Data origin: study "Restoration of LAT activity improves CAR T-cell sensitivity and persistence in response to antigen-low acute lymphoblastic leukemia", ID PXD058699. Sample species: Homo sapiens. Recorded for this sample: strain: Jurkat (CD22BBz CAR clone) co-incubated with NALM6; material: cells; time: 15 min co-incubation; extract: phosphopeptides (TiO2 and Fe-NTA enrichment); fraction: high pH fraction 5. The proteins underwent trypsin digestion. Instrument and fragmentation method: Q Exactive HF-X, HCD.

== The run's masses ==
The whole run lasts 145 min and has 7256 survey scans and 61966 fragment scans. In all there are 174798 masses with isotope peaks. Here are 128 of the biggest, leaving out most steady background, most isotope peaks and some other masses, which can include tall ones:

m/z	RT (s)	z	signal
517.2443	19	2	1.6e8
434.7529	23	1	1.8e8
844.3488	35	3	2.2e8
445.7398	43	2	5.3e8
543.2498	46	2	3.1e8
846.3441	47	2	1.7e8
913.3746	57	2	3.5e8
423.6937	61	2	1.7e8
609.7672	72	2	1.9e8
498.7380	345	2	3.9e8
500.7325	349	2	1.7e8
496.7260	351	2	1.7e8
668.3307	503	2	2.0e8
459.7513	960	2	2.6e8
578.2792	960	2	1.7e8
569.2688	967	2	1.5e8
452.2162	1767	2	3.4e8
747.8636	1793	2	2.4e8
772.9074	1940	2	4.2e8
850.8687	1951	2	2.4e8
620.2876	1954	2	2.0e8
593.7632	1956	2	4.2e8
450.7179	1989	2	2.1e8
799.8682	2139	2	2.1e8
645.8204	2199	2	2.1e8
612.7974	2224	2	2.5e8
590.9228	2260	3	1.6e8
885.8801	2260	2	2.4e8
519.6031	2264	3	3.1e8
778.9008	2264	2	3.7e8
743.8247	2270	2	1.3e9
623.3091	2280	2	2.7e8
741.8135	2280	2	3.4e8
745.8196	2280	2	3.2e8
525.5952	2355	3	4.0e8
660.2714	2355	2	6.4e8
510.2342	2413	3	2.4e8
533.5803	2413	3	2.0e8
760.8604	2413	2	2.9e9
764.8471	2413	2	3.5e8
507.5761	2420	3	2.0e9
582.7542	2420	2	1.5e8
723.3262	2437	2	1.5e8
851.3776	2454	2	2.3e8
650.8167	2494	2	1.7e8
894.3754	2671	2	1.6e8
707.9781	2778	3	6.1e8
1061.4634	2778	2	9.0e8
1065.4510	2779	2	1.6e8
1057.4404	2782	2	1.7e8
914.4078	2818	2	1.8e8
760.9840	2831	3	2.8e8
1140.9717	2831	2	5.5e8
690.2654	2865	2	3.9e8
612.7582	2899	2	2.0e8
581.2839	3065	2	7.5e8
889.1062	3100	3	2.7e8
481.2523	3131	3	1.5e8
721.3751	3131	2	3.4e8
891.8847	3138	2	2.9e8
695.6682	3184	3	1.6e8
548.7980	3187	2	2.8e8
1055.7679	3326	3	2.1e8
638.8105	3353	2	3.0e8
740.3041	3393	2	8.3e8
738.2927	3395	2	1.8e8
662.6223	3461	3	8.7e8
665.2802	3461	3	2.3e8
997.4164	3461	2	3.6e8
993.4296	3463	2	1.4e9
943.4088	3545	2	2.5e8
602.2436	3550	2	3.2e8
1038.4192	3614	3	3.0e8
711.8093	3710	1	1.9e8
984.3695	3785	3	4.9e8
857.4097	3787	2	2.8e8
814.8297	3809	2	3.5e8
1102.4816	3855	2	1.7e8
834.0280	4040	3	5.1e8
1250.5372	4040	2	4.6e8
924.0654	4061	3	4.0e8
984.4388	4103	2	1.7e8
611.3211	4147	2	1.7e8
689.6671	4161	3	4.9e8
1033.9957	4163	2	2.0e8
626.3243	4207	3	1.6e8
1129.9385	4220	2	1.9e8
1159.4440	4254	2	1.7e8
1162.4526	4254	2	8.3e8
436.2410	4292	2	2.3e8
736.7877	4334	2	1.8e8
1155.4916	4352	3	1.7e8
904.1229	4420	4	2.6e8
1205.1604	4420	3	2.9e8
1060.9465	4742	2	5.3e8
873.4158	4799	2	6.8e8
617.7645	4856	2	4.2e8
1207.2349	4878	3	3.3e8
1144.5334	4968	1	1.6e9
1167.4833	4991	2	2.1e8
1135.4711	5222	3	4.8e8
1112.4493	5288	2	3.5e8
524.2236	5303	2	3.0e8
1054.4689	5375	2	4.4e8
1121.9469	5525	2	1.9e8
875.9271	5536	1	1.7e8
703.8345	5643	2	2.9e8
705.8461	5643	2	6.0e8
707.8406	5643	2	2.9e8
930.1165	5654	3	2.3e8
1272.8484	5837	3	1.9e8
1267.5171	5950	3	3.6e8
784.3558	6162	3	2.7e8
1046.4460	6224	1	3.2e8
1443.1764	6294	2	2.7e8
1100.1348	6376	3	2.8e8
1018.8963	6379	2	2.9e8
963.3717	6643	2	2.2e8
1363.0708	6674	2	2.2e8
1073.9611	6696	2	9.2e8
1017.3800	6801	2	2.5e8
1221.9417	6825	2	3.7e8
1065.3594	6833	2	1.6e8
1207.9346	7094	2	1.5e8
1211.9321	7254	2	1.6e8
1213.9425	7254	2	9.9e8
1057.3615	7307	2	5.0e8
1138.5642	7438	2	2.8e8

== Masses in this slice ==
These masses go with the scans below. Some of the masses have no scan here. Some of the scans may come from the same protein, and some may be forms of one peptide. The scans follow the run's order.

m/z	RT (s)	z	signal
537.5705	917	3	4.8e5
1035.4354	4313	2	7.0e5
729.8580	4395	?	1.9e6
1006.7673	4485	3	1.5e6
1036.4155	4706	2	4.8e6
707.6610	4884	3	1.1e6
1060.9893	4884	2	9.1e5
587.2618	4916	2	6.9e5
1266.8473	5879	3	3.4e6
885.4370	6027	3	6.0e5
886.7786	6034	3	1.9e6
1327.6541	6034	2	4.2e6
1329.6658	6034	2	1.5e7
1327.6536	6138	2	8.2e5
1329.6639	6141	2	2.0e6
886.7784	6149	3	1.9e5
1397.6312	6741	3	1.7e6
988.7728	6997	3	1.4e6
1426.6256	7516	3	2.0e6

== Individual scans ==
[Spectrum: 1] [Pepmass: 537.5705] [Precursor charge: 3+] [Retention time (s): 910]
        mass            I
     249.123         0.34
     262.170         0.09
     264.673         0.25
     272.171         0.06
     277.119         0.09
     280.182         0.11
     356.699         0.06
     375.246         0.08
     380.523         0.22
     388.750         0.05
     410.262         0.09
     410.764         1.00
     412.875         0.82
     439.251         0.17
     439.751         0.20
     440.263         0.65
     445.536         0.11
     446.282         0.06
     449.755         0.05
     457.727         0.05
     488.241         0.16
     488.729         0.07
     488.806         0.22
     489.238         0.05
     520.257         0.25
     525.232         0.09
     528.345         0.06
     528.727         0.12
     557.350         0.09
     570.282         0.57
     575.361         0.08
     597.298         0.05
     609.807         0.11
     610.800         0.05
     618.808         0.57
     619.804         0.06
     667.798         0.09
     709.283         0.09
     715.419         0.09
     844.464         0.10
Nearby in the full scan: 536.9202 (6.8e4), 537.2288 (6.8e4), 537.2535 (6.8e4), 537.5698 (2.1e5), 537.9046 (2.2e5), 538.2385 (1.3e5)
Annotation:
y4 528.345
y4 2+ 264.673
y11 2+ 667.798
y11 3+ 445.536
b2 +FE 277.119
y6-H3PO4 2+ 356.699
y8-H3PO4 2+ 457.727
y10-H3PO4 2+ 570.282
y11-H3PO4 2+ 618.808
a2 249.123
internal-PPQSD 525.232
Suggested sequence: FEPPQSDS(+79.97)DGQR(+6.02)R(+6.02)
Probability: 0.65
Runners-up: FEPPQS(+79.97)DSDGQR(+6.02)R(+6.02) 0.10
The fragments leave the site open.

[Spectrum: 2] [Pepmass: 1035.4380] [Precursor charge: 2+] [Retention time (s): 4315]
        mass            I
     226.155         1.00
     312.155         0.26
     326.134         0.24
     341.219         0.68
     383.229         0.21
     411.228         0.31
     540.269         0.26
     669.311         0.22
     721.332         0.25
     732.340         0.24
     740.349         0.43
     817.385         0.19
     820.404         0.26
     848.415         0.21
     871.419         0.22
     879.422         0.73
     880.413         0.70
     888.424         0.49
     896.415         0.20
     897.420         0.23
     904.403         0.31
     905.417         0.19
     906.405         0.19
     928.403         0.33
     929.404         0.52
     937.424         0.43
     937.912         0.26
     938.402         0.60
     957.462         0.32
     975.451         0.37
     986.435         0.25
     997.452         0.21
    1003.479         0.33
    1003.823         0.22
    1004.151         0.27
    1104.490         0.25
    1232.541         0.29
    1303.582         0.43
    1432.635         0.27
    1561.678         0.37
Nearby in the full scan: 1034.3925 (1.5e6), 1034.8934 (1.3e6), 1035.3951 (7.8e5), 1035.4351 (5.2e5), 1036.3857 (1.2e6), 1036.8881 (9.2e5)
Annotation:
y3 +PKP 341.219
y7 817.385
y8 +S 904.403
y9 +A 975.451
y10 +E 1104.490
y11 +Q 1232.541
y12 +A 1303.582
y13 +E 1432.635
y14 +E 1561.678
y2-H2O 226.155
b3-H3PO4 312.155
b4-H3PO4 411.228
b5-H3PO4 540.269
b6-H3PO4 669.311
b7-H3PO4 740.349
b9-H3PO4 997.452
prec-H3PO4 2+ 986.435
Suggested sequence: LS(+79.97)EVEEAQEASMETDPKP
Probability: 0.99
Runners-up: nothing close

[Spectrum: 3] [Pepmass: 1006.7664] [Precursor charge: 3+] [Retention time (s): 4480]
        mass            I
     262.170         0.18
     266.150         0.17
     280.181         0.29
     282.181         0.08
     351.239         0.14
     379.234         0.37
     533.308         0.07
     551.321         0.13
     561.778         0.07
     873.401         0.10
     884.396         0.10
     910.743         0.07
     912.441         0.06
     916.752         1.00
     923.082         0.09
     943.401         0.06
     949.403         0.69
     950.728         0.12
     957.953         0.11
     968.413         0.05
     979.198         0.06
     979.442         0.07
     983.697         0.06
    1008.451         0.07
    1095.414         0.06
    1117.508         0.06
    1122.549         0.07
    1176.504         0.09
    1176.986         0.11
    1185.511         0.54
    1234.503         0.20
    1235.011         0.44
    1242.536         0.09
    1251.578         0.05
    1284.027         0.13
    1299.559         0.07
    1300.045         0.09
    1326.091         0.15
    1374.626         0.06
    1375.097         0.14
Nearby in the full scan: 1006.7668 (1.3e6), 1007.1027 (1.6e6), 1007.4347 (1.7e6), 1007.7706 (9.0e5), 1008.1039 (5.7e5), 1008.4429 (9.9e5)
Annotation:
y2 +EK(+4.03) 280.181
y7 873.401
y9 +SR(+6.02) 1122.549
y9 2+ 561.778
y10 +E 1251.578
y14 2+ 884.396
y20 2+ 1234.503
y23 2+ +PAL 1375.097
y24 3+ +P 949.403
b6 551.321
y2-H2O 262.170
y20-H3PO4 2+ 1185.511
y23-H3PO4 2+ 1326.091
y24-H3PO4 2+ 1374.626
b6-H2O 533.308
internal-APP 266.150
internal-PAL 282.181
internal-PPAL 379.234
y20 2+ 13C 1235.011
Suggested sequence: TAPPALPTGYDS(+79.97)EEEEESR(+6.02)PMSYDEK(+4.03)
Probability: 0.65
Runners-up: TAPPALPT(+79.97)GYDSEEEEESR(+6.02)PMSYDEK(+4.03) 0.25
The fragments leave the site open.

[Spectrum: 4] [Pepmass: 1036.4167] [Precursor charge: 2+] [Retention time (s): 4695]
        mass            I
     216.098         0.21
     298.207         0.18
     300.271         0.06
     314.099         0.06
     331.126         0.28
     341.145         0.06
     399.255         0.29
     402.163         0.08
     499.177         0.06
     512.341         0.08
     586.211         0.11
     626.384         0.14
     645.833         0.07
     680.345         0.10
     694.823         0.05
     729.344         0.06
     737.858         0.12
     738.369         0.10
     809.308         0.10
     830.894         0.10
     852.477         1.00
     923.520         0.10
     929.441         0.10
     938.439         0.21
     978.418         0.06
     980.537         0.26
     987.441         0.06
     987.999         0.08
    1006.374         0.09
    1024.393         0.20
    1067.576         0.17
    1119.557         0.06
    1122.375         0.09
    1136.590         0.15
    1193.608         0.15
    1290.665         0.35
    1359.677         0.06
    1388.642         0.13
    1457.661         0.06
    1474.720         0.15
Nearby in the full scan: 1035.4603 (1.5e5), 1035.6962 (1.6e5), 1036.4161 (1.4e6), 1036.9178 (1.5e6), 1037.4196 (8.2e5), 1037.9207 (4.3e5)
Annotation:
y2 +FK(+4.03) 298.207
y3 +T 399.255
y4 +L 512.341
y5 +N 626.384
y7 +PE 852.477
y8 +A 923.520
y9 +G 980.537
y10 +S 1067.576
y13 +PGS(+79.97) 1388.642
y13 2+ 694.823
b2 +SQ 216.098
b3 +D 331.126
b4 +A 402.163
y11-H3PO4 1136.590
y12-H3PO4 1193.608
y13-H3PO4 1290.665
y13-H3PO4 2+ 645.833
y14-H3PO4 1457.661
b3-NH3 314.099
b5-H2O 499.177
b6-H3PO4 586.211
b12-H3PO4 1122.375
internal-PEN 341.145
Suggested sequence: SQDADS(+79.97)PGS(+79.97)SGAPENLTFK(+4.03)
Probability: 0.90
Runners-up: SQDADS(+79.97)PGSS(+79.97)GAPENLTFK(+4.03) 0.10
The fragments leave the site open.

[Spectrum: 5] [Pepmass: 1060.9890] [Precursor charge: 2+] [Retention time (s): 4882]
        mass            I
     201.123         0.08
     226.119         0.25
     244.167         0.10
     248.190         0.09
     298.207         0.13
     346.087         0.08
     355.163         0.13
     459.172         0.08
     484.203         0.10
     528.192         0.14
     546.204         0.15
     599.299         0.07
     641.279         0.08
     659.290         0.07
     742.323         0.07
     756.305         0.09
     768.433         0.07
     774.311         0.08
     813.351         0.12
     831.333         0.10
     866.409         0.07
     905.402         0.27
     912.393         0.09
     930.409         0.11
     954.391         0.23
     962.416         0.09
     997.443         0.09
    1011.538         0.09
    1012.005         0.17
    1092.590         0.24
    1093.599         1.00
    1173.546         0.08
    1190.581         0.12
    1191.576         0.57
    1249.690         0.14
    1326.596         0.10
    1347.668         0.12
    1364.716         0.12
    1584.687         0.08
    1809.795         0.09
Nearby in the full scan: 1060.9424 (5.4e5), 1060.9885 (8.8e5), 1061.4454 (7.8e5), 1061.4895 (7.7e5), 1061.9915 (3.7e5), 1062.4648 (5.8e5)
Annotation:
y7 866.409
y10 +PLD 1191.576
y12 +GV 1347.668
b2 +SL 201.123
b5 +DDD 546.204
b6 +L 659.290
b7 +D 774.311
b8 +G 831.333
b9 +V 930.409
b13 1326.596
y7-H3PO4 768.433
y10-H3PO4 1093.599
y10-H2O 1173.546
y12-H3PO4 1249.690
y13-H3PO4 1364.716
b5-H2O 528.192
b6-H2O 641.279
b7-H2O 756.305
b9-H2O 912.393
prec-H3PO4 2+ 1012.005
internal-DDD 346.087
internal-LDDD 459.172
Suggested sequence: SLDDDLDGVPLDATEDS(+79.97)K(+4.03)K(+4.03)
Probability: 0.75
Runners-up: SLDDDLDGVPLDAT(+79.97)EDSK(+4.03)K(+4.03) 0.15
The fragments leave the site open.

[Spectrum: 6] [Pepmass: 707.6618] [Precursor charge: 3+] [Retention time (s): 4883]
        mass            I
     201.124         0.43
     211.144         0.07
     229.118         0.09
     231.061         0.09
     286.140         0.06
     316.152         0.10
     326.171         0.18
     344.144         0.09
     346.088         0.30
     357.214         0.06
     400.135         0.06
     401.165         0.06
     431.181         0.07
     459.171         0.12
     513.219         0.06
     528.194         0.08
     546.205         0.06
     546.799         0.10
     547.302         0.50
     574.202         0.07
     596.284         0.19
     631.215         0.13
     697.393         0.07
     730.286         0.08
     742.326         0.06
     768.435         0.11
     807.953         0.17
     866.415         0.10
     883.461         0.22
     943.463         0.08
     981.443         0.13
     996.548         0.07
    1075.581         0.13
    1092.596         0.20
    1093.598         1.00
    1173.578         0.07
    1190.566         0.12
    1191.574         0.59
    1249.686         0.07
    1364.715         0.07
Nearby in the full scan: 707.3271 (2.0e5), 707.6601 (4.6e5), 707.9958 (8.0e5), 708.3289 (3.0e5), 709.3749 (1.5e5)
Annotation:
y7 866.415
y8 +D 981.443
y10 +PL 1191.574
y10 2+ 596.284
b2 +SL 201.124
b3 +D 316.152
b4 +D 431.181
b5 +D 546.205
y6-H3PO4 697.393
y7-H3PO4 768.435
y8-H3PO4 883.461
y9-H3PO4 996.548
y10-H3PO4 1093.598
y10-H2O 1173.578
y10-H3PO4 2+ 547.302
y12-H3PO4 1249.686
y13-H3PO4 1364.715
b5-H2O 528.194
internal-PL 211.144
internal-LD 229.118
internal-DD 231.061
internal-LDG 286.140
internal-PLD 326.171
internal-LDD 344.144
internal-DDD 346.088
internal-DLDG 401.165
internal-LDDD 459.171
Suggested sequence: SLDDDLDGVPLDATEDS(+79.97)K(+4.03)K(+4.03)
Probability: 0.80
Runners-up: SLDDDLDGVPLDAT(+79.97)EDSK(+4.03)K(+4.03) 0.15
The fragments leave the site open.

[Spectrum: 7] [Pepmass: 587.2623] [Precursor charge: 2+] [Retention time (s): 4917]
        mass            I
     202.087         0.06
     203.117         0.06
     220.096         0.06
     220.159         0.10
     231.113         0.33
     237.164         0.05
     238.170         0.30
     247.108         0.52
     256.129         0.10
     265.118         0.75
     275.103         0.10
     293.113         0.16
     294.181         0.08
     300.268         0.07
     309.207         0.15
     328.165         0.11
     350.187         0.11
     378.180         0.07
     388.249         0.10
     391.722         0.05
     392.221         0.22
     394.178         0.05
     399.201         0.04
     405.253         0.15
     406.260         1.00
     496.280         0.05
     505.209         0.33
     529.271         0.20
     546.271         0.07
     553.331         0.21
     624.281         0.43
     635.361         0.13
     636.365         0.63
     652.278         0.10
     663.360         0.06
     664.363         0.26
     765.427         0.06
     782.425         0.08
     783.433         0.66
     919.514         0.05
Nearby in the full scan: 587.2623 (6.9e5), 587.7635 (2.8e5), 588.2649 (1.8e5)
Annotation:
y2 +SK(+4.03) 238.170
y3 +A 309.207
y4 +P 406.260
y5 +F 553.331
b2 +EY 293.113
y2-H2O 220.159
y4-H2O 388.249
y6-H3PO4 636.365
y7-H3PO4 783.433
y7-H3PO4 2+ 392.221
b2-H2O 275.103
a2 265.118
internal-PAS 256.129
Suggested sequence: EYFT(+79.97)FPASK(+4.03)
Probability: 0.99
Runners-up: nothing close

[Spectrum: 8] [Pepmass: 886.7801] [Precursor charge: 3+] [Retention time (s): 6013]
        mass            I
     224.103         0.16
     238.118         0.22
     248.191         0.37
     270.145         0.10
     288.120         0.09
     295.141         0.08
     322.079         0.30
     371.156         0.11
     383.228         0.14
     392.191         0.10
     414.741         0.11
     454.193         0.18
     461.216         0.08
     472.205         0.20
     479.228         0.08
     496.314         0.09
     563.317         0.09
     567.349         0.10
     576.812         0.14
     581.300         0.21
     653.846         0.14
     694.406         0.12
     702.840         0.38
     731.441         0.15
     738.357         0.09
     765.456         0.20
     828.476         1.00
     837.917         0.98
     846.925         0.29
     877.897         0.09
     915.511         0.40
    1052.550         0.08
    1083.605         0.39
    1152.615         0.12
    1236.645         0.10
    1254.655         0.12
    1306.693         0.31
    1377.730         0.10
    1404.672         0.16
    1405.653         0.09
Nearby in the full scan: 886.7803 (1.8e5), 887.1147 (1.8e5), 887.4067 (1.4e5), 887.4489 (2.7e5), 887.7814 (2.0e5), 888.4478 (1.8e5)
Annotation:
y2 +PK(+4.03) 248.191
y8 828.476
y8 2+ 414.741
y9 +S 915.511
y11 +PA 1083.605
y14 +PGS(+79.97) 1404.672
y14 2+ 702.840
y15 2+ +A 738.357
y25 2+ 1236.645
b3 +ADT 288.120
b13 1254.655
y12-H3PO4 1152.615
y12-H3PO4 2+ 576.812
y14-H3PO4 1306.693
y14-H3PO4 2+ 653.846
y15-H3PO4 1377.730
b4-H2O 371.156
b5-H2O 472.205
internal-PTA 270.145
internal-PGS(+79.97) 322.079
internal-PTAI 383.228
internal-PTAIL 496.314
internal-PTAILA 567.349
Suggested sequence: ADTTTPTPTAILAPGS(+79.97)PASPPGSLEPK(+4.03)
Probability: 0.90
Runners-up: nothing close

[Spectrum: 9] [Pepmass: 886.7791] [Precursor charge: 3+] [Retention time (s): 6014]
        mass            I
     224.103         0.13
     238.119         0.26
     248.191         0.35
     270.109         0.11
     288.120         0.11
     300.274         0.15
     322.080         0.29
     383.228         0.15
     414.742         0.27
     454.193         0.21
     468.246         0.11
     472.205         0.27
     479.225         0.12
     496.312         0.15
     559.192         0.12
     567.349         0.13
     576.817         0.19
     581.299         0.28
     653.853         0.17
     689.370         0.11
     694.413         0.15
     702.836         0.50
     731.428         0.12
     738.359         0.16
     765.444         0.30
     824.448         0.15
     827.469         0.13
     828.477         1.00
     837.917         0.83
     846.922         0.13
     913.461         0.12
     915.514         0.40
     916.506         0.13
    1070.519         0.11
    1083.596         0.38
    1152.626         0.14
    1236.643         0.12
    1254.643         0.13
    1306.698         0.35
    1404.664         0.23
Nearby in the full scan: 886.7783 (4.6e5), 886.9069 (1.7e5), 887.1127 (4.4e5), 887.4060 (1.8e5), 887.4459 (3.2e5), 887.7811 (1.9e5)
Same precursor as scan 8 and at about the same time. The peaks in common include that scan's y8, y8 2+, y9, y11, y14, y14 2+, y15 2+ and y25 2+.
Annotation:
y2 +PK(+4.03) 248.191
y7 731.428
y8 +P 828.477
y8 2+ 414.742
y9 +S 915.514
y11 +PA 1083.596
y14 +PGS(+79.97) 1404.664
y14 2+ 702.836
y15 2+ +A 738.359
y25 2+ 1236.643
b3 +ADT 288.120
b11 1070.519
b13 +LA 1254.643
y12-H3PO4 1152.626
y12-H3PO4 2+ 576.817
y14-H3PO4 1306.698
y14-H3PO4 2+ 653.853
y15-H3PO4 2+ 689.370
b3-H2O 270.109
b5-H2O 472.205
internal-PGS(+79.97) 322.080
internal-PTAI 383.228
internal-PTPTA 468.246
internal-PTAIL 496.312
internal-PTAILA 567.349
Suggested sequence: ADTTTPTPTAILAPGS(+79.97)PASPPGSLEPK(+4.03)
Probability: 0.90
Runners-up: nothing close

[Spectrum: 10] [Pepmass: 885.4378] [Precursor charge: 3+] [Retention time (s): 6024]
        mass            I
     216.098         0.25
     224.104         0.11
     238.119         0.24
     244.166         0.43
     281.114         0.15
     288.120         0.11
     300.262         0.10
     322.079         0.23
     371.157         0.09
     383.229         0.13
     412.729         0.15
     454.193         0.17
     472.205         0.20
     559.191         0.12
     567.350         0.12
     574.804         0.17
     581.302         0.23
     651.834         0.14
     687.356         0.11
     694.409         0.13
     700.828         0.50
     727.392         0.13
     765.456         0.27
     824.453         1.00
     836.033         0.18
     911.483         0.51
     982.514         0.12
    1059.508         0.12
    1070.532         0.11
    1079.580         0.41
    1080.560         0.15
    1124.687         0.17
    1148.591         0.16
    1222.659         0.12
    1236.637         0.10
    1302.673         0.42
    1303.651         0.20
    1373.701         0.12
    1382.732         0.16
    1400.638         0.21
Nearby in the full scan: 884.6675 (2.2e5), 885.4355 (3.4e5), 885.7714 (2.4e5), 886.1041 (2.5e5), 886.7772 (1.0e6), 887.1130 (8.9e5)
Compared with scan 9, the neutral mass is about 4.02 Da lighter. Recurring here: that scan's b3 and b11. Moved by the same mass, divided by the ion's charge: that scan's y2 to 244.166, y7 to 727.392, y8 to 824.453, y8 2+ to 412.729, y9 to 911.483.
Annotation:
y2 +PK 244.166
y7 727.392
y8 +P 824.453
y8 2+ 412.729
y9 +S 911.483
y10 +A 982.514
y11 +P 1079.580
y14 +PGS(+79.97) 1400.638
y14 2+ 700.828
b3 +ADT 288.120
b11 1070.532
y12-H3PO4 1148.591
y12-H3PO4 2+ 574.804
y14-H3PO4 1302.673
y14-H3PO4 2+ 651.834
y15-H3PO4 1373.701
y15-H3PO4 2+ 687.356
b4-H2O 371.157
b5-H2O 472.205
b13-H2O 1236.637
internal-PGS(+79.97) 322.079
internal-PTAI 383.229
internal-PTAILA 567.350
Suggested sequence: ADTTTPTPTAILAPGS(+79.97)PASPPGSLEPK
Probability: 0.90
Runners-up: nothing close

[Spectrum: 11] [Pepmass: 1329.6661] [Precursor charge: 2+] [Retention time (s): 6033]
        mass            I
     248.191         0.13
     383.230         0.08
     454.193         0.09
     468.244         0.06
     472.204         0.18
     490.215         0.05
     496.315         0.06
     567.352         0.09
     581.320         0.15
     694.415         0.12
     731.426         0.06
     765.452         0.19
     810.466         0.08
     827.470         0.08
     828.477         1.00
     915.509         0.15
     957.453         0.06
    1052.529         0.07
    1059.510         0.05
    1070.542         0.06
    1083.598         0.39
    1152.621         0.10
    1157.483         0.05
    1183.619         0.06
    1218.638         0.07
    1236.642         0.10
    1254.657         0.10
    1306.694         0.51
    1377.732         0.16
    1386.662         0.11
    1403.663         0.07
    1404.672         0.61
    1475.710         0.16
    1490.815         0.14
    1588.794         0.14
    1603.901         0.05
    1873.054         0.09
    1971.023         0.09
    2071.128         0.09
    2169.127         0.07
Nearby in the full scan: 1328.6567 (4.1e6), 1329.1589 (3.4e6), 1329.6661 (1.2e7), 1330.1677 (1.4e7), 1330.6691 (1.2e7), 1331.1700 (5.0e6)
The same neutral mass as scan 8, at another charge and at about the same time. Recurring here: scan 8's b13, y2, y8, y9, y11, y14 and y25 2+.
Annotation:
y2 +PK(+4.03) 248.191
y7 731.426
y8 +P 828.477
y9 +S 915.509
y11 +PA 1083.598
y14 +PGS(+79.97) 1404.672
y15 +A 1475.710
y16 +L 1588.794
y20 1971.023
y22 +PT 2169.127
y25 2+ +TTT 1236.642
b5 490.215
b10 957.453
b11 +I 1070.542
b12 +L 1183.619
b13 +A 1254.657
y8-H2O 810.466
y12-H3PO4 1152.621
y14-H3PO4 1306.694
y14-H2O 1386.662
y15-H3PO4 1377.732
y16-H3PO4 1490.815
y17-H3PO4 1603.901
y20-H3PO4 1873.054
y22-H3PO4 2071.128
b5-H2O 472.204
b11-H2O 1052.529
internal-PTAI 383.230
internal-PTPTA 468.244
internal-PTAIL 496.315
internal-PTAILA 567.352
Suggested sequence: ADTTTPTPTAILAPGS(+79.97)PASPPGSLEPK(+4.03)
Probability: 0.99
Runners-up: nothing close

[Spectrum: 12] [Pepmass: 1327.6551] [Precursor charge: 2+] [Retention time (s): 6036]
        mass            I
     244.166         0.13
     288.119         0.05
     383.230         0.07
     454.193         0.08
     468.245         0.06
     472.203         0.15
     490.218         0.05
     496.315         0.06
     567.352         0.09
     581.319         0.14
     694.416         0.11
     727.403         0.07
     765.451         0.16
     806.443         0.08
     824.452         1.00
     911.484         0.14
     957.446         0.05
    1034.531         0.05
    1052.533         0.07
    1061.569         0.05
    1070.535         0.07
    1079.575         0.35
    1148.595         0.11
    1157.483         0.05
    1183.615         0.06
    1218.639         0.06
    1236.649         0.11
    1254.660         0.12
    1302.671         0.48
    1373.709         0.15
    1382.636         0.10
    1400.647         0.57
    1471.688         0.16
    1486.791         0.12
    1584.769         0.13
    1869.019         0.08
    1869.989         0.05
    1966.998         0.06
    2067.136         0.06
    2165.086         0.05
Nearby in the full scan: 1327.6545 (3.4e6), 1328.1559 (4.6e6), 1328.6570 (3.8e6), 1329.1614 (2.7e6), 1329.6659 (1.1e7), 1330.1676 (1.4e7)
Same neutral mass as scan 10, at another charge and at about the same time. The peaks in common include scan 10's b3, b11, y2, y7, y8, y9, y11 and y14.
Annotation:
y2 +PK 244.166
y7 727.403
y8 +P 824.452
y9 +S 911.484
y11 +PA 1079.575
y14 +PGS(+79.97) 1400.647
y15 +A 1471.688
y16 +L 1584.769
y20 1966.998
y21 2+ +T 1034.531
y22 +P 2165.086
b3 +ADT 288.119
b5 +TT 490.218
b10 957.446
b11 +I 1070.535
b12 +L 1183.615
b13 +A 1254.660
y8-H2O 806.443
y11-H2O 1061.569
y12-H3PO4 1148.595
y14-H3PO4 1302.671
y14-H2O 1382.636
y15-H3PO4 1373.709
y16-H3PO4 1486.791
y20-H3PO4 1869.019
y22-H3PO4 2067.136
b5-H2O 472.203
b11-H2O 1052.533
b13-H2O 1236.649
internal-PTAI 383.230
internal-PTPTA 468.245
internal-PTAIL 496.315
internal-PTAILA 567.352
Suggested sequence: ADTTTPTPTAILAPGS(+79.97)PASPPGSLEPK
Probability: 0.99
Runners-up: nothing close

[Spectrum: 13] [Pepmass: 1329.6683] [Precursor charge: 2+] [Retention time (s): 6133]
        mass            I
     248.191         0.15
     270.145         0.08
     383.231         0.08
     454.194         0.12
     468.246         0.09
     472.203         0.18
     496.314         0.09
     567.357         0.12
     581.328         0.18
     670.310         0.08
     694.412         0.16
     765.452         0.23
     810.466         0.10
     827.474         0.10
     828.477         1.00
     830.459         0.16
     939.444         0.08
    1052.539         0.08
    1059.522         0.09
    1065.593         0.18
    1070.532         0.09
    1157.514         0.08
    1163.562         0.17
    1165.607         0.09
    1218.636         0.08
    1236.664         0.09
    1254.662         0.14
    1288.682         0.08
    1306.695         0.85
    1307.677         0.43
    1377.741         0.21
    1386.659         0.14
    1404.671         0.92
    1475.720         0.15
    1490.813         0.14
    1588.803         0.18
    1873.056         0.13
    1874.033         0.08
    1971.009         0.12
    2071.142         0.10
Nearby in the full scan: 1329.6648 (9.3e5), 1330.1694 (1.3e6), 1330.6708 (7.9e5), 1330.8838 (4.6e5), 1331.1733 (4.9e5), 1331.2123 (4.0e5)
Same neutral mass as scan 8, at another charge, but 2 min later. A modification may sit on another residue here, which would move the fragments between the two sites. Recurring here: that scan's b13, y2, y8 and y14.
Annotation:
y2 +PK(+4.03) 248.191
y8 828.477
y11 +PAS(+79.97) 1163.562
y14 +PGS 1404.671
y15 +A 1475.720
y16 +L 1588.803
y20 1971.009
b11 1070.532
b13 +LA 1254.662
y8-H2O 810.466
y11-H3PO4 1065.593
y14-H3PO4 1306.695
y14-H2O 1386.659
y15-H3PO4 1377.741
y16-H3PO4 1490.813
y20-H3PO4 1873.056
y22-H3PO4 2071.142
b5-H2O 472.203
b7-H2O 670.310
b10-H2O 939.444
b11-H2O 1052.539
b12-H2O 1165.607
b13-H2O 1236.664
internal-PTA 270.145
internal-PTAI 383.231
internal-PTPTA 468.246
internal-PTAIL 496.314
internal-PTPTAI 581.328
Suggested sequence: ADTTTPTPTAILAPGSPAS(+79.97)PPGSLEPK(+4.03)
Probability: 0.90
Runners-up: nothing close

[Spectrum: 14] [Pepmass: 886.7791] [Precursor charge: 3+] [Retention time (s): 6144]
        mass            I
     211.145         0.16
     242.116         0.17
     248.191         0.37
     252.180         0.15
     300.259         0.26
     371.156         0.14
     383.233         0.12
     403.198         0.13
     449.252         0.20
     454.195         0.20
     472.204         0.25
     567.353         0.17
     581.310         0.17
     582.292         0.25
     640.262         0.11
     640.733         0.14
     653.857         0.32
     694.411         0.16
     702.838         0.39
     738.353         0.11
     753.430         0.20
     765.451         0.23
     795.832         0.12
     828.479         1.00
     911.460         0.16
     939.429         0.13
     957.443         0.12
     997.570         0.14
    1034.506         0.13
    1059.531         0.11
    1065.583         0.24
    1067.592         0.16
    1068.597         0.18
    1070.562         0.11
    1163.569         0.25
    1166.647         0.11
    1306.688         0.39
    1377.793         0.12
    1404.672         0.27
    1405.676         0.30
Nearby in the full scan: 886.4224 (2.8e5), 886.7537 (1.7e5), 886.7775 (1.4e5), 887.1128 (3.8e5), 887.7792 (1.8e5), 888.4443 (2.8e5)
Same precursor as scan 9, but 2 min later. A modification may sit on another residue here, which would move the fragments between the two sites. Recurring here: scan 9's y2, y8, y14, y14 2+ and y15 2+.
Annotation:
y2 +PK(+4.03) 248.191
y8 828.479
y11 +PAS(+79.97) 1163.569
y11 2+ 582.292
y14 +PGS 1404.672
y14 2+ 702.838
y15 2+ +A 738.353
b10 957.443
y9-H3PO4 2+ 449.252
y11-H3PO4 1065.583
y14-H3PO4 1306.688
y14-H3PO4 2+ 653.857
b4-H2O 371.156
b5-H2O 472.204
b10-H2O 939.429
internal-PGS 242.116
internal-PTAI 383.233
internal-PTAILA 567.353
y14 13C 1405.676
Suggested sequence: ADTTTPTPTAILAPGSPAS(+79.97)PPGSLEPK(+4.03)
Probability: 0.90
Runners-up: nothing close

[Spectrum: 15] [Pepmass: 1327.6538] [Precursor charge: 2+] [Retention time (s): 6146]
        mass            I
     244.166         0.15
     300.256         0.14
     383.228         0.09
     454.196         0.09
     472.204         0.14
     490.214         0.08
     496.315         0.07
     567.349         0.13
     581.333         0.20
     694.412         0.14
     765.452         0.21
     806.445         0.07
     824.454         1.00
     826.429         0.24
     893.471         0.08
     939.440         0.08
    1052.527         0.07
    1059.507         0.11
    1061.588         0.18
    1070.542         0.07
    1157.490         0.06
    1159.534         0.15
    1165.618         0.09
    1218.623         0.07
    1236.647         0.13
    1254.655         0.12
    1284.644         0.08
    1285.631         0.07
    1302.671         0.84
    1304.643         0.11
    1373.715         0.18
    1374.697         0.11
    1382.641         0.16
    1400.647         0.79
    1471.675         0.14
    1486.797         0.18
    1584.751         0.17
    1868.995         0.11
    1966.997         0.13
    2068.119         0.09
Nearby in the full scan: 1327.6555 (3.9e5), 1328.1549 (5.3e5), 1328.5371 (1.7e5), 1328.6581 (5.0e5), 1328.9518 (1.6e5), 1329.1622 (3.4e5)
The same neutral mass as scan 10, at another charge, but 2 min later. A modification may sit on another residue here, which would move the fragments between the two sites. Recurring here: that scan's b11, y2, y8 and y14.
Annotation:
y2 +PK 244.166
y8 824.454
y11 +PAS(+79.97) 1159.534
y14 +PGS 1400.647
y15 +A 1471.675
y16 +L 1584.751
y20 1966.997
b5 490.214
b11 1070.542
b13 +LA 1254.655
y8-H2O 806.445
y9-H3PO4 893.471
y14-H3PO4 1302.671
y14-H2O 1382.641
y15-H3PO4 1373.715
y16-H3PO4 1486.797
y20-H3PO4 1868.995
b5-H2O 472.204
b10-H2O 939.440
b11-H2O 1052.527
b12-H2O 1165.618
b13-H2O 1236.647
internal-PTAI 383.228
internal-PTAIL 496.315
internal-PTAILA 567.349
internal-PTPTAI 581.333
Suggested sequence: ADTTTPTPTAILAPGSPAS(+79.97)PPGSLEPK
Probability: 0.90
Runners-up: nothing close

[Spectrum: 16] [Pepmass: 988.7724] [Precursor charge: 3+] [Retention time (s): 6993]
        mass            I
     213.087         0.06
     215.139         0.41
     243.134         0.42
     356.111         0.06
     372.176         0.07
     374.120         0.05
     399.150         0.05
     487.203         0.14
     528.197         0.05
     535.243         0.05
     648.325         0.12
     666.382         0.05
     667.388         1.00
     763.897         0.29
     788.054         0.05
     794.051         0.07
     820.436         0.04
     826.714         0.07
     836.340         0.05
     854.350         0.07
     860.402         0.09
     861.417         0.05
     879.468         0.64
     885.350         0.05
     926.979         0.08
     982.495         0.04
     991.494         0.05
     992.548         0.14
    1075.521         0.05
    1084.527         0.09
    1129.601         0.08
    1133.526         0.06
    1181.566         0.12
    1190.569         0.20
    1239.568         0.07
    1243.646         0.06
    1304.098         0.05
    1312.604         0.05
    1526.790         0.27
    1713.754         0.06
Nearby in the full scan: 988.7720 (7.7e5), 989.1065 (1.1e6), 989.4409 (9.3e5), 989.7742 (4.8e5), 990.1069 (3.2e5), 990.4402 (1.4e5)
Annotation:
y5 667.388
y7 +PD 879.468
y8 +L 992.548
y9 +H 1129.601
y10 +N 1243.646
y12 +PW 1526.790
y12 2+ 763.897
y13 2+ +I 820.436
y19 2+ 1133.526
y21 2+ +PD 1239.568
b2 +LE 243.134
b3 +E 372.176
b4 +D 487.203
b8 885.350
y16-H3PO4 2+ 926.979
y17-H3PO4 2+ 991.494
y19-H3PO4 2+ 1084.527
y21-H3PO4 2+ 1190.569
y23-H3PO4 2+ 1312.604
a2 215.139
internal-DP 213.087
internal-EED-H2O 356.111
internal-EED 374.120
internal-PDGE 399.150
internal-PDGEE 528.197
internal-PWNH 535.243
internal-PWNHL 648.325
Suggested sequence: LEEDPDGEEGSS(+79.97)IPWNHLPDPEIFR(+6.02)
Probability: 0.55
Runners-up: LEEDPDGEEGS(+79.97)SIPWNHLPDPEIFR(+6.02) 0.40
The fragments leave the site open.

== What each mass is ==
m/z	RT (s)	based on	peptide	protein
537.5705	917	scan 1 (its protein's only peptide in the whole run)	FEPPQSDS(+79.97)DGQR(+6.02)R(+6.02) (uncertain)	U2SURP, if the peptide is right (rests on one peptide)
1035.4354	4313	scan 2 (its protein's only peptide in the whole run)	LS(+79.97)EVEEAQEASMETDPKP	THOC7 (rests on one peptide)
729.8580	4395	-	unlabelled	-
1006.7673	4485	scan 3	TAPPALPTGYDS(+79.97)EEEEESR(+6.02)PMSYDEK(+4.03) (site uncertain)	BRD2
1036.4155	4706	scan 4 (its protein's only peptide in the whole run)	SQDADS(+79.97)PGS(+79.97)SGAPENLTFK(+4.03) (site uncertain)	AFDN (rests on one peptide)
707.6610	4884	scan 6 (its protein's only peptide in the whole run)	SLDDDLDGVPLDATEDS(+79.97)K(+4.03)K(+4.03) (site uncertain)	U2SURP (rests on one peptide)
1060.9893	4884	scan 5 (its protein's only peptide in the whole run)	SLDDDLDGVPLDATEDS(+79.97)K(+4.03)K(+4.03) (site uncertain)	U2SURP (rests on one peptide)
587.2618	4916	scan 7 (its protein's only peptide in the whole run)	EYFT(+79.97)FPASK(+4.03)	AFDN (rests on one peptide)
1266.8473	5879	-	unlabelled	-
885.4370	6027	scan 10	ADTTTPTPTAILAPGS(+79.97)PASPPGSLEPK	BRD2
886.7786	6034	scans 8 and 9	ADTTTPTPTAILAPGS(+79.97)PASPPGSLEPK(+4.03)	BRD2
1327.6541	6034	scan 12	ADTTTPTPTAILAPGS(+79.97)PASPPGSLEPK	BRD2
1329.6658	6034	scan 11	ADTTTPTPTAILAPGS(+79.97)PASPPGSLEPK(+4.03)	BRD2
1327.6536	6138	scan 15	ADTTTPTPTAILAPGSPAS(+79.97)PPGSLEPK	BRD2
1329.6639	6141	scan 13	ADTTTPTPTAILAPGSPAS(+79.97)PPGSLEPK(+4.03)	BRD2
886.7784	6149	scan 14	ADTTTPTPTAILAPGSPAS(+79.97)PPGSLEPK(+4.03)	BRD2
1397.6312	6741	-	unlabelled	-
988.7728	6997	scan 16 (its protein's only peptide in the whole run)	LEEDPDGEEGSS(+79.97)IPWNHLPDPEIFR(+6.02) (site uncertain)	ZNF24 (rests on one peptide)
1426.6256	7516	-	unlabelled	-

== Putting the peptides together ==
- Scans 3, 8, 9, 10, 11, 12, 13, 14 and 15: 2 peptides of Bromodomain-containing protein 2 (BRD2, P25440). These scans cover residues 283-309 and 622-647 of its 801 residues.
- Scans 4 and 7: 2 peptides of Afadin (AFDN, P55196). These scans cover residues 1229-1237 and 1774-1792 of its 1824 residues.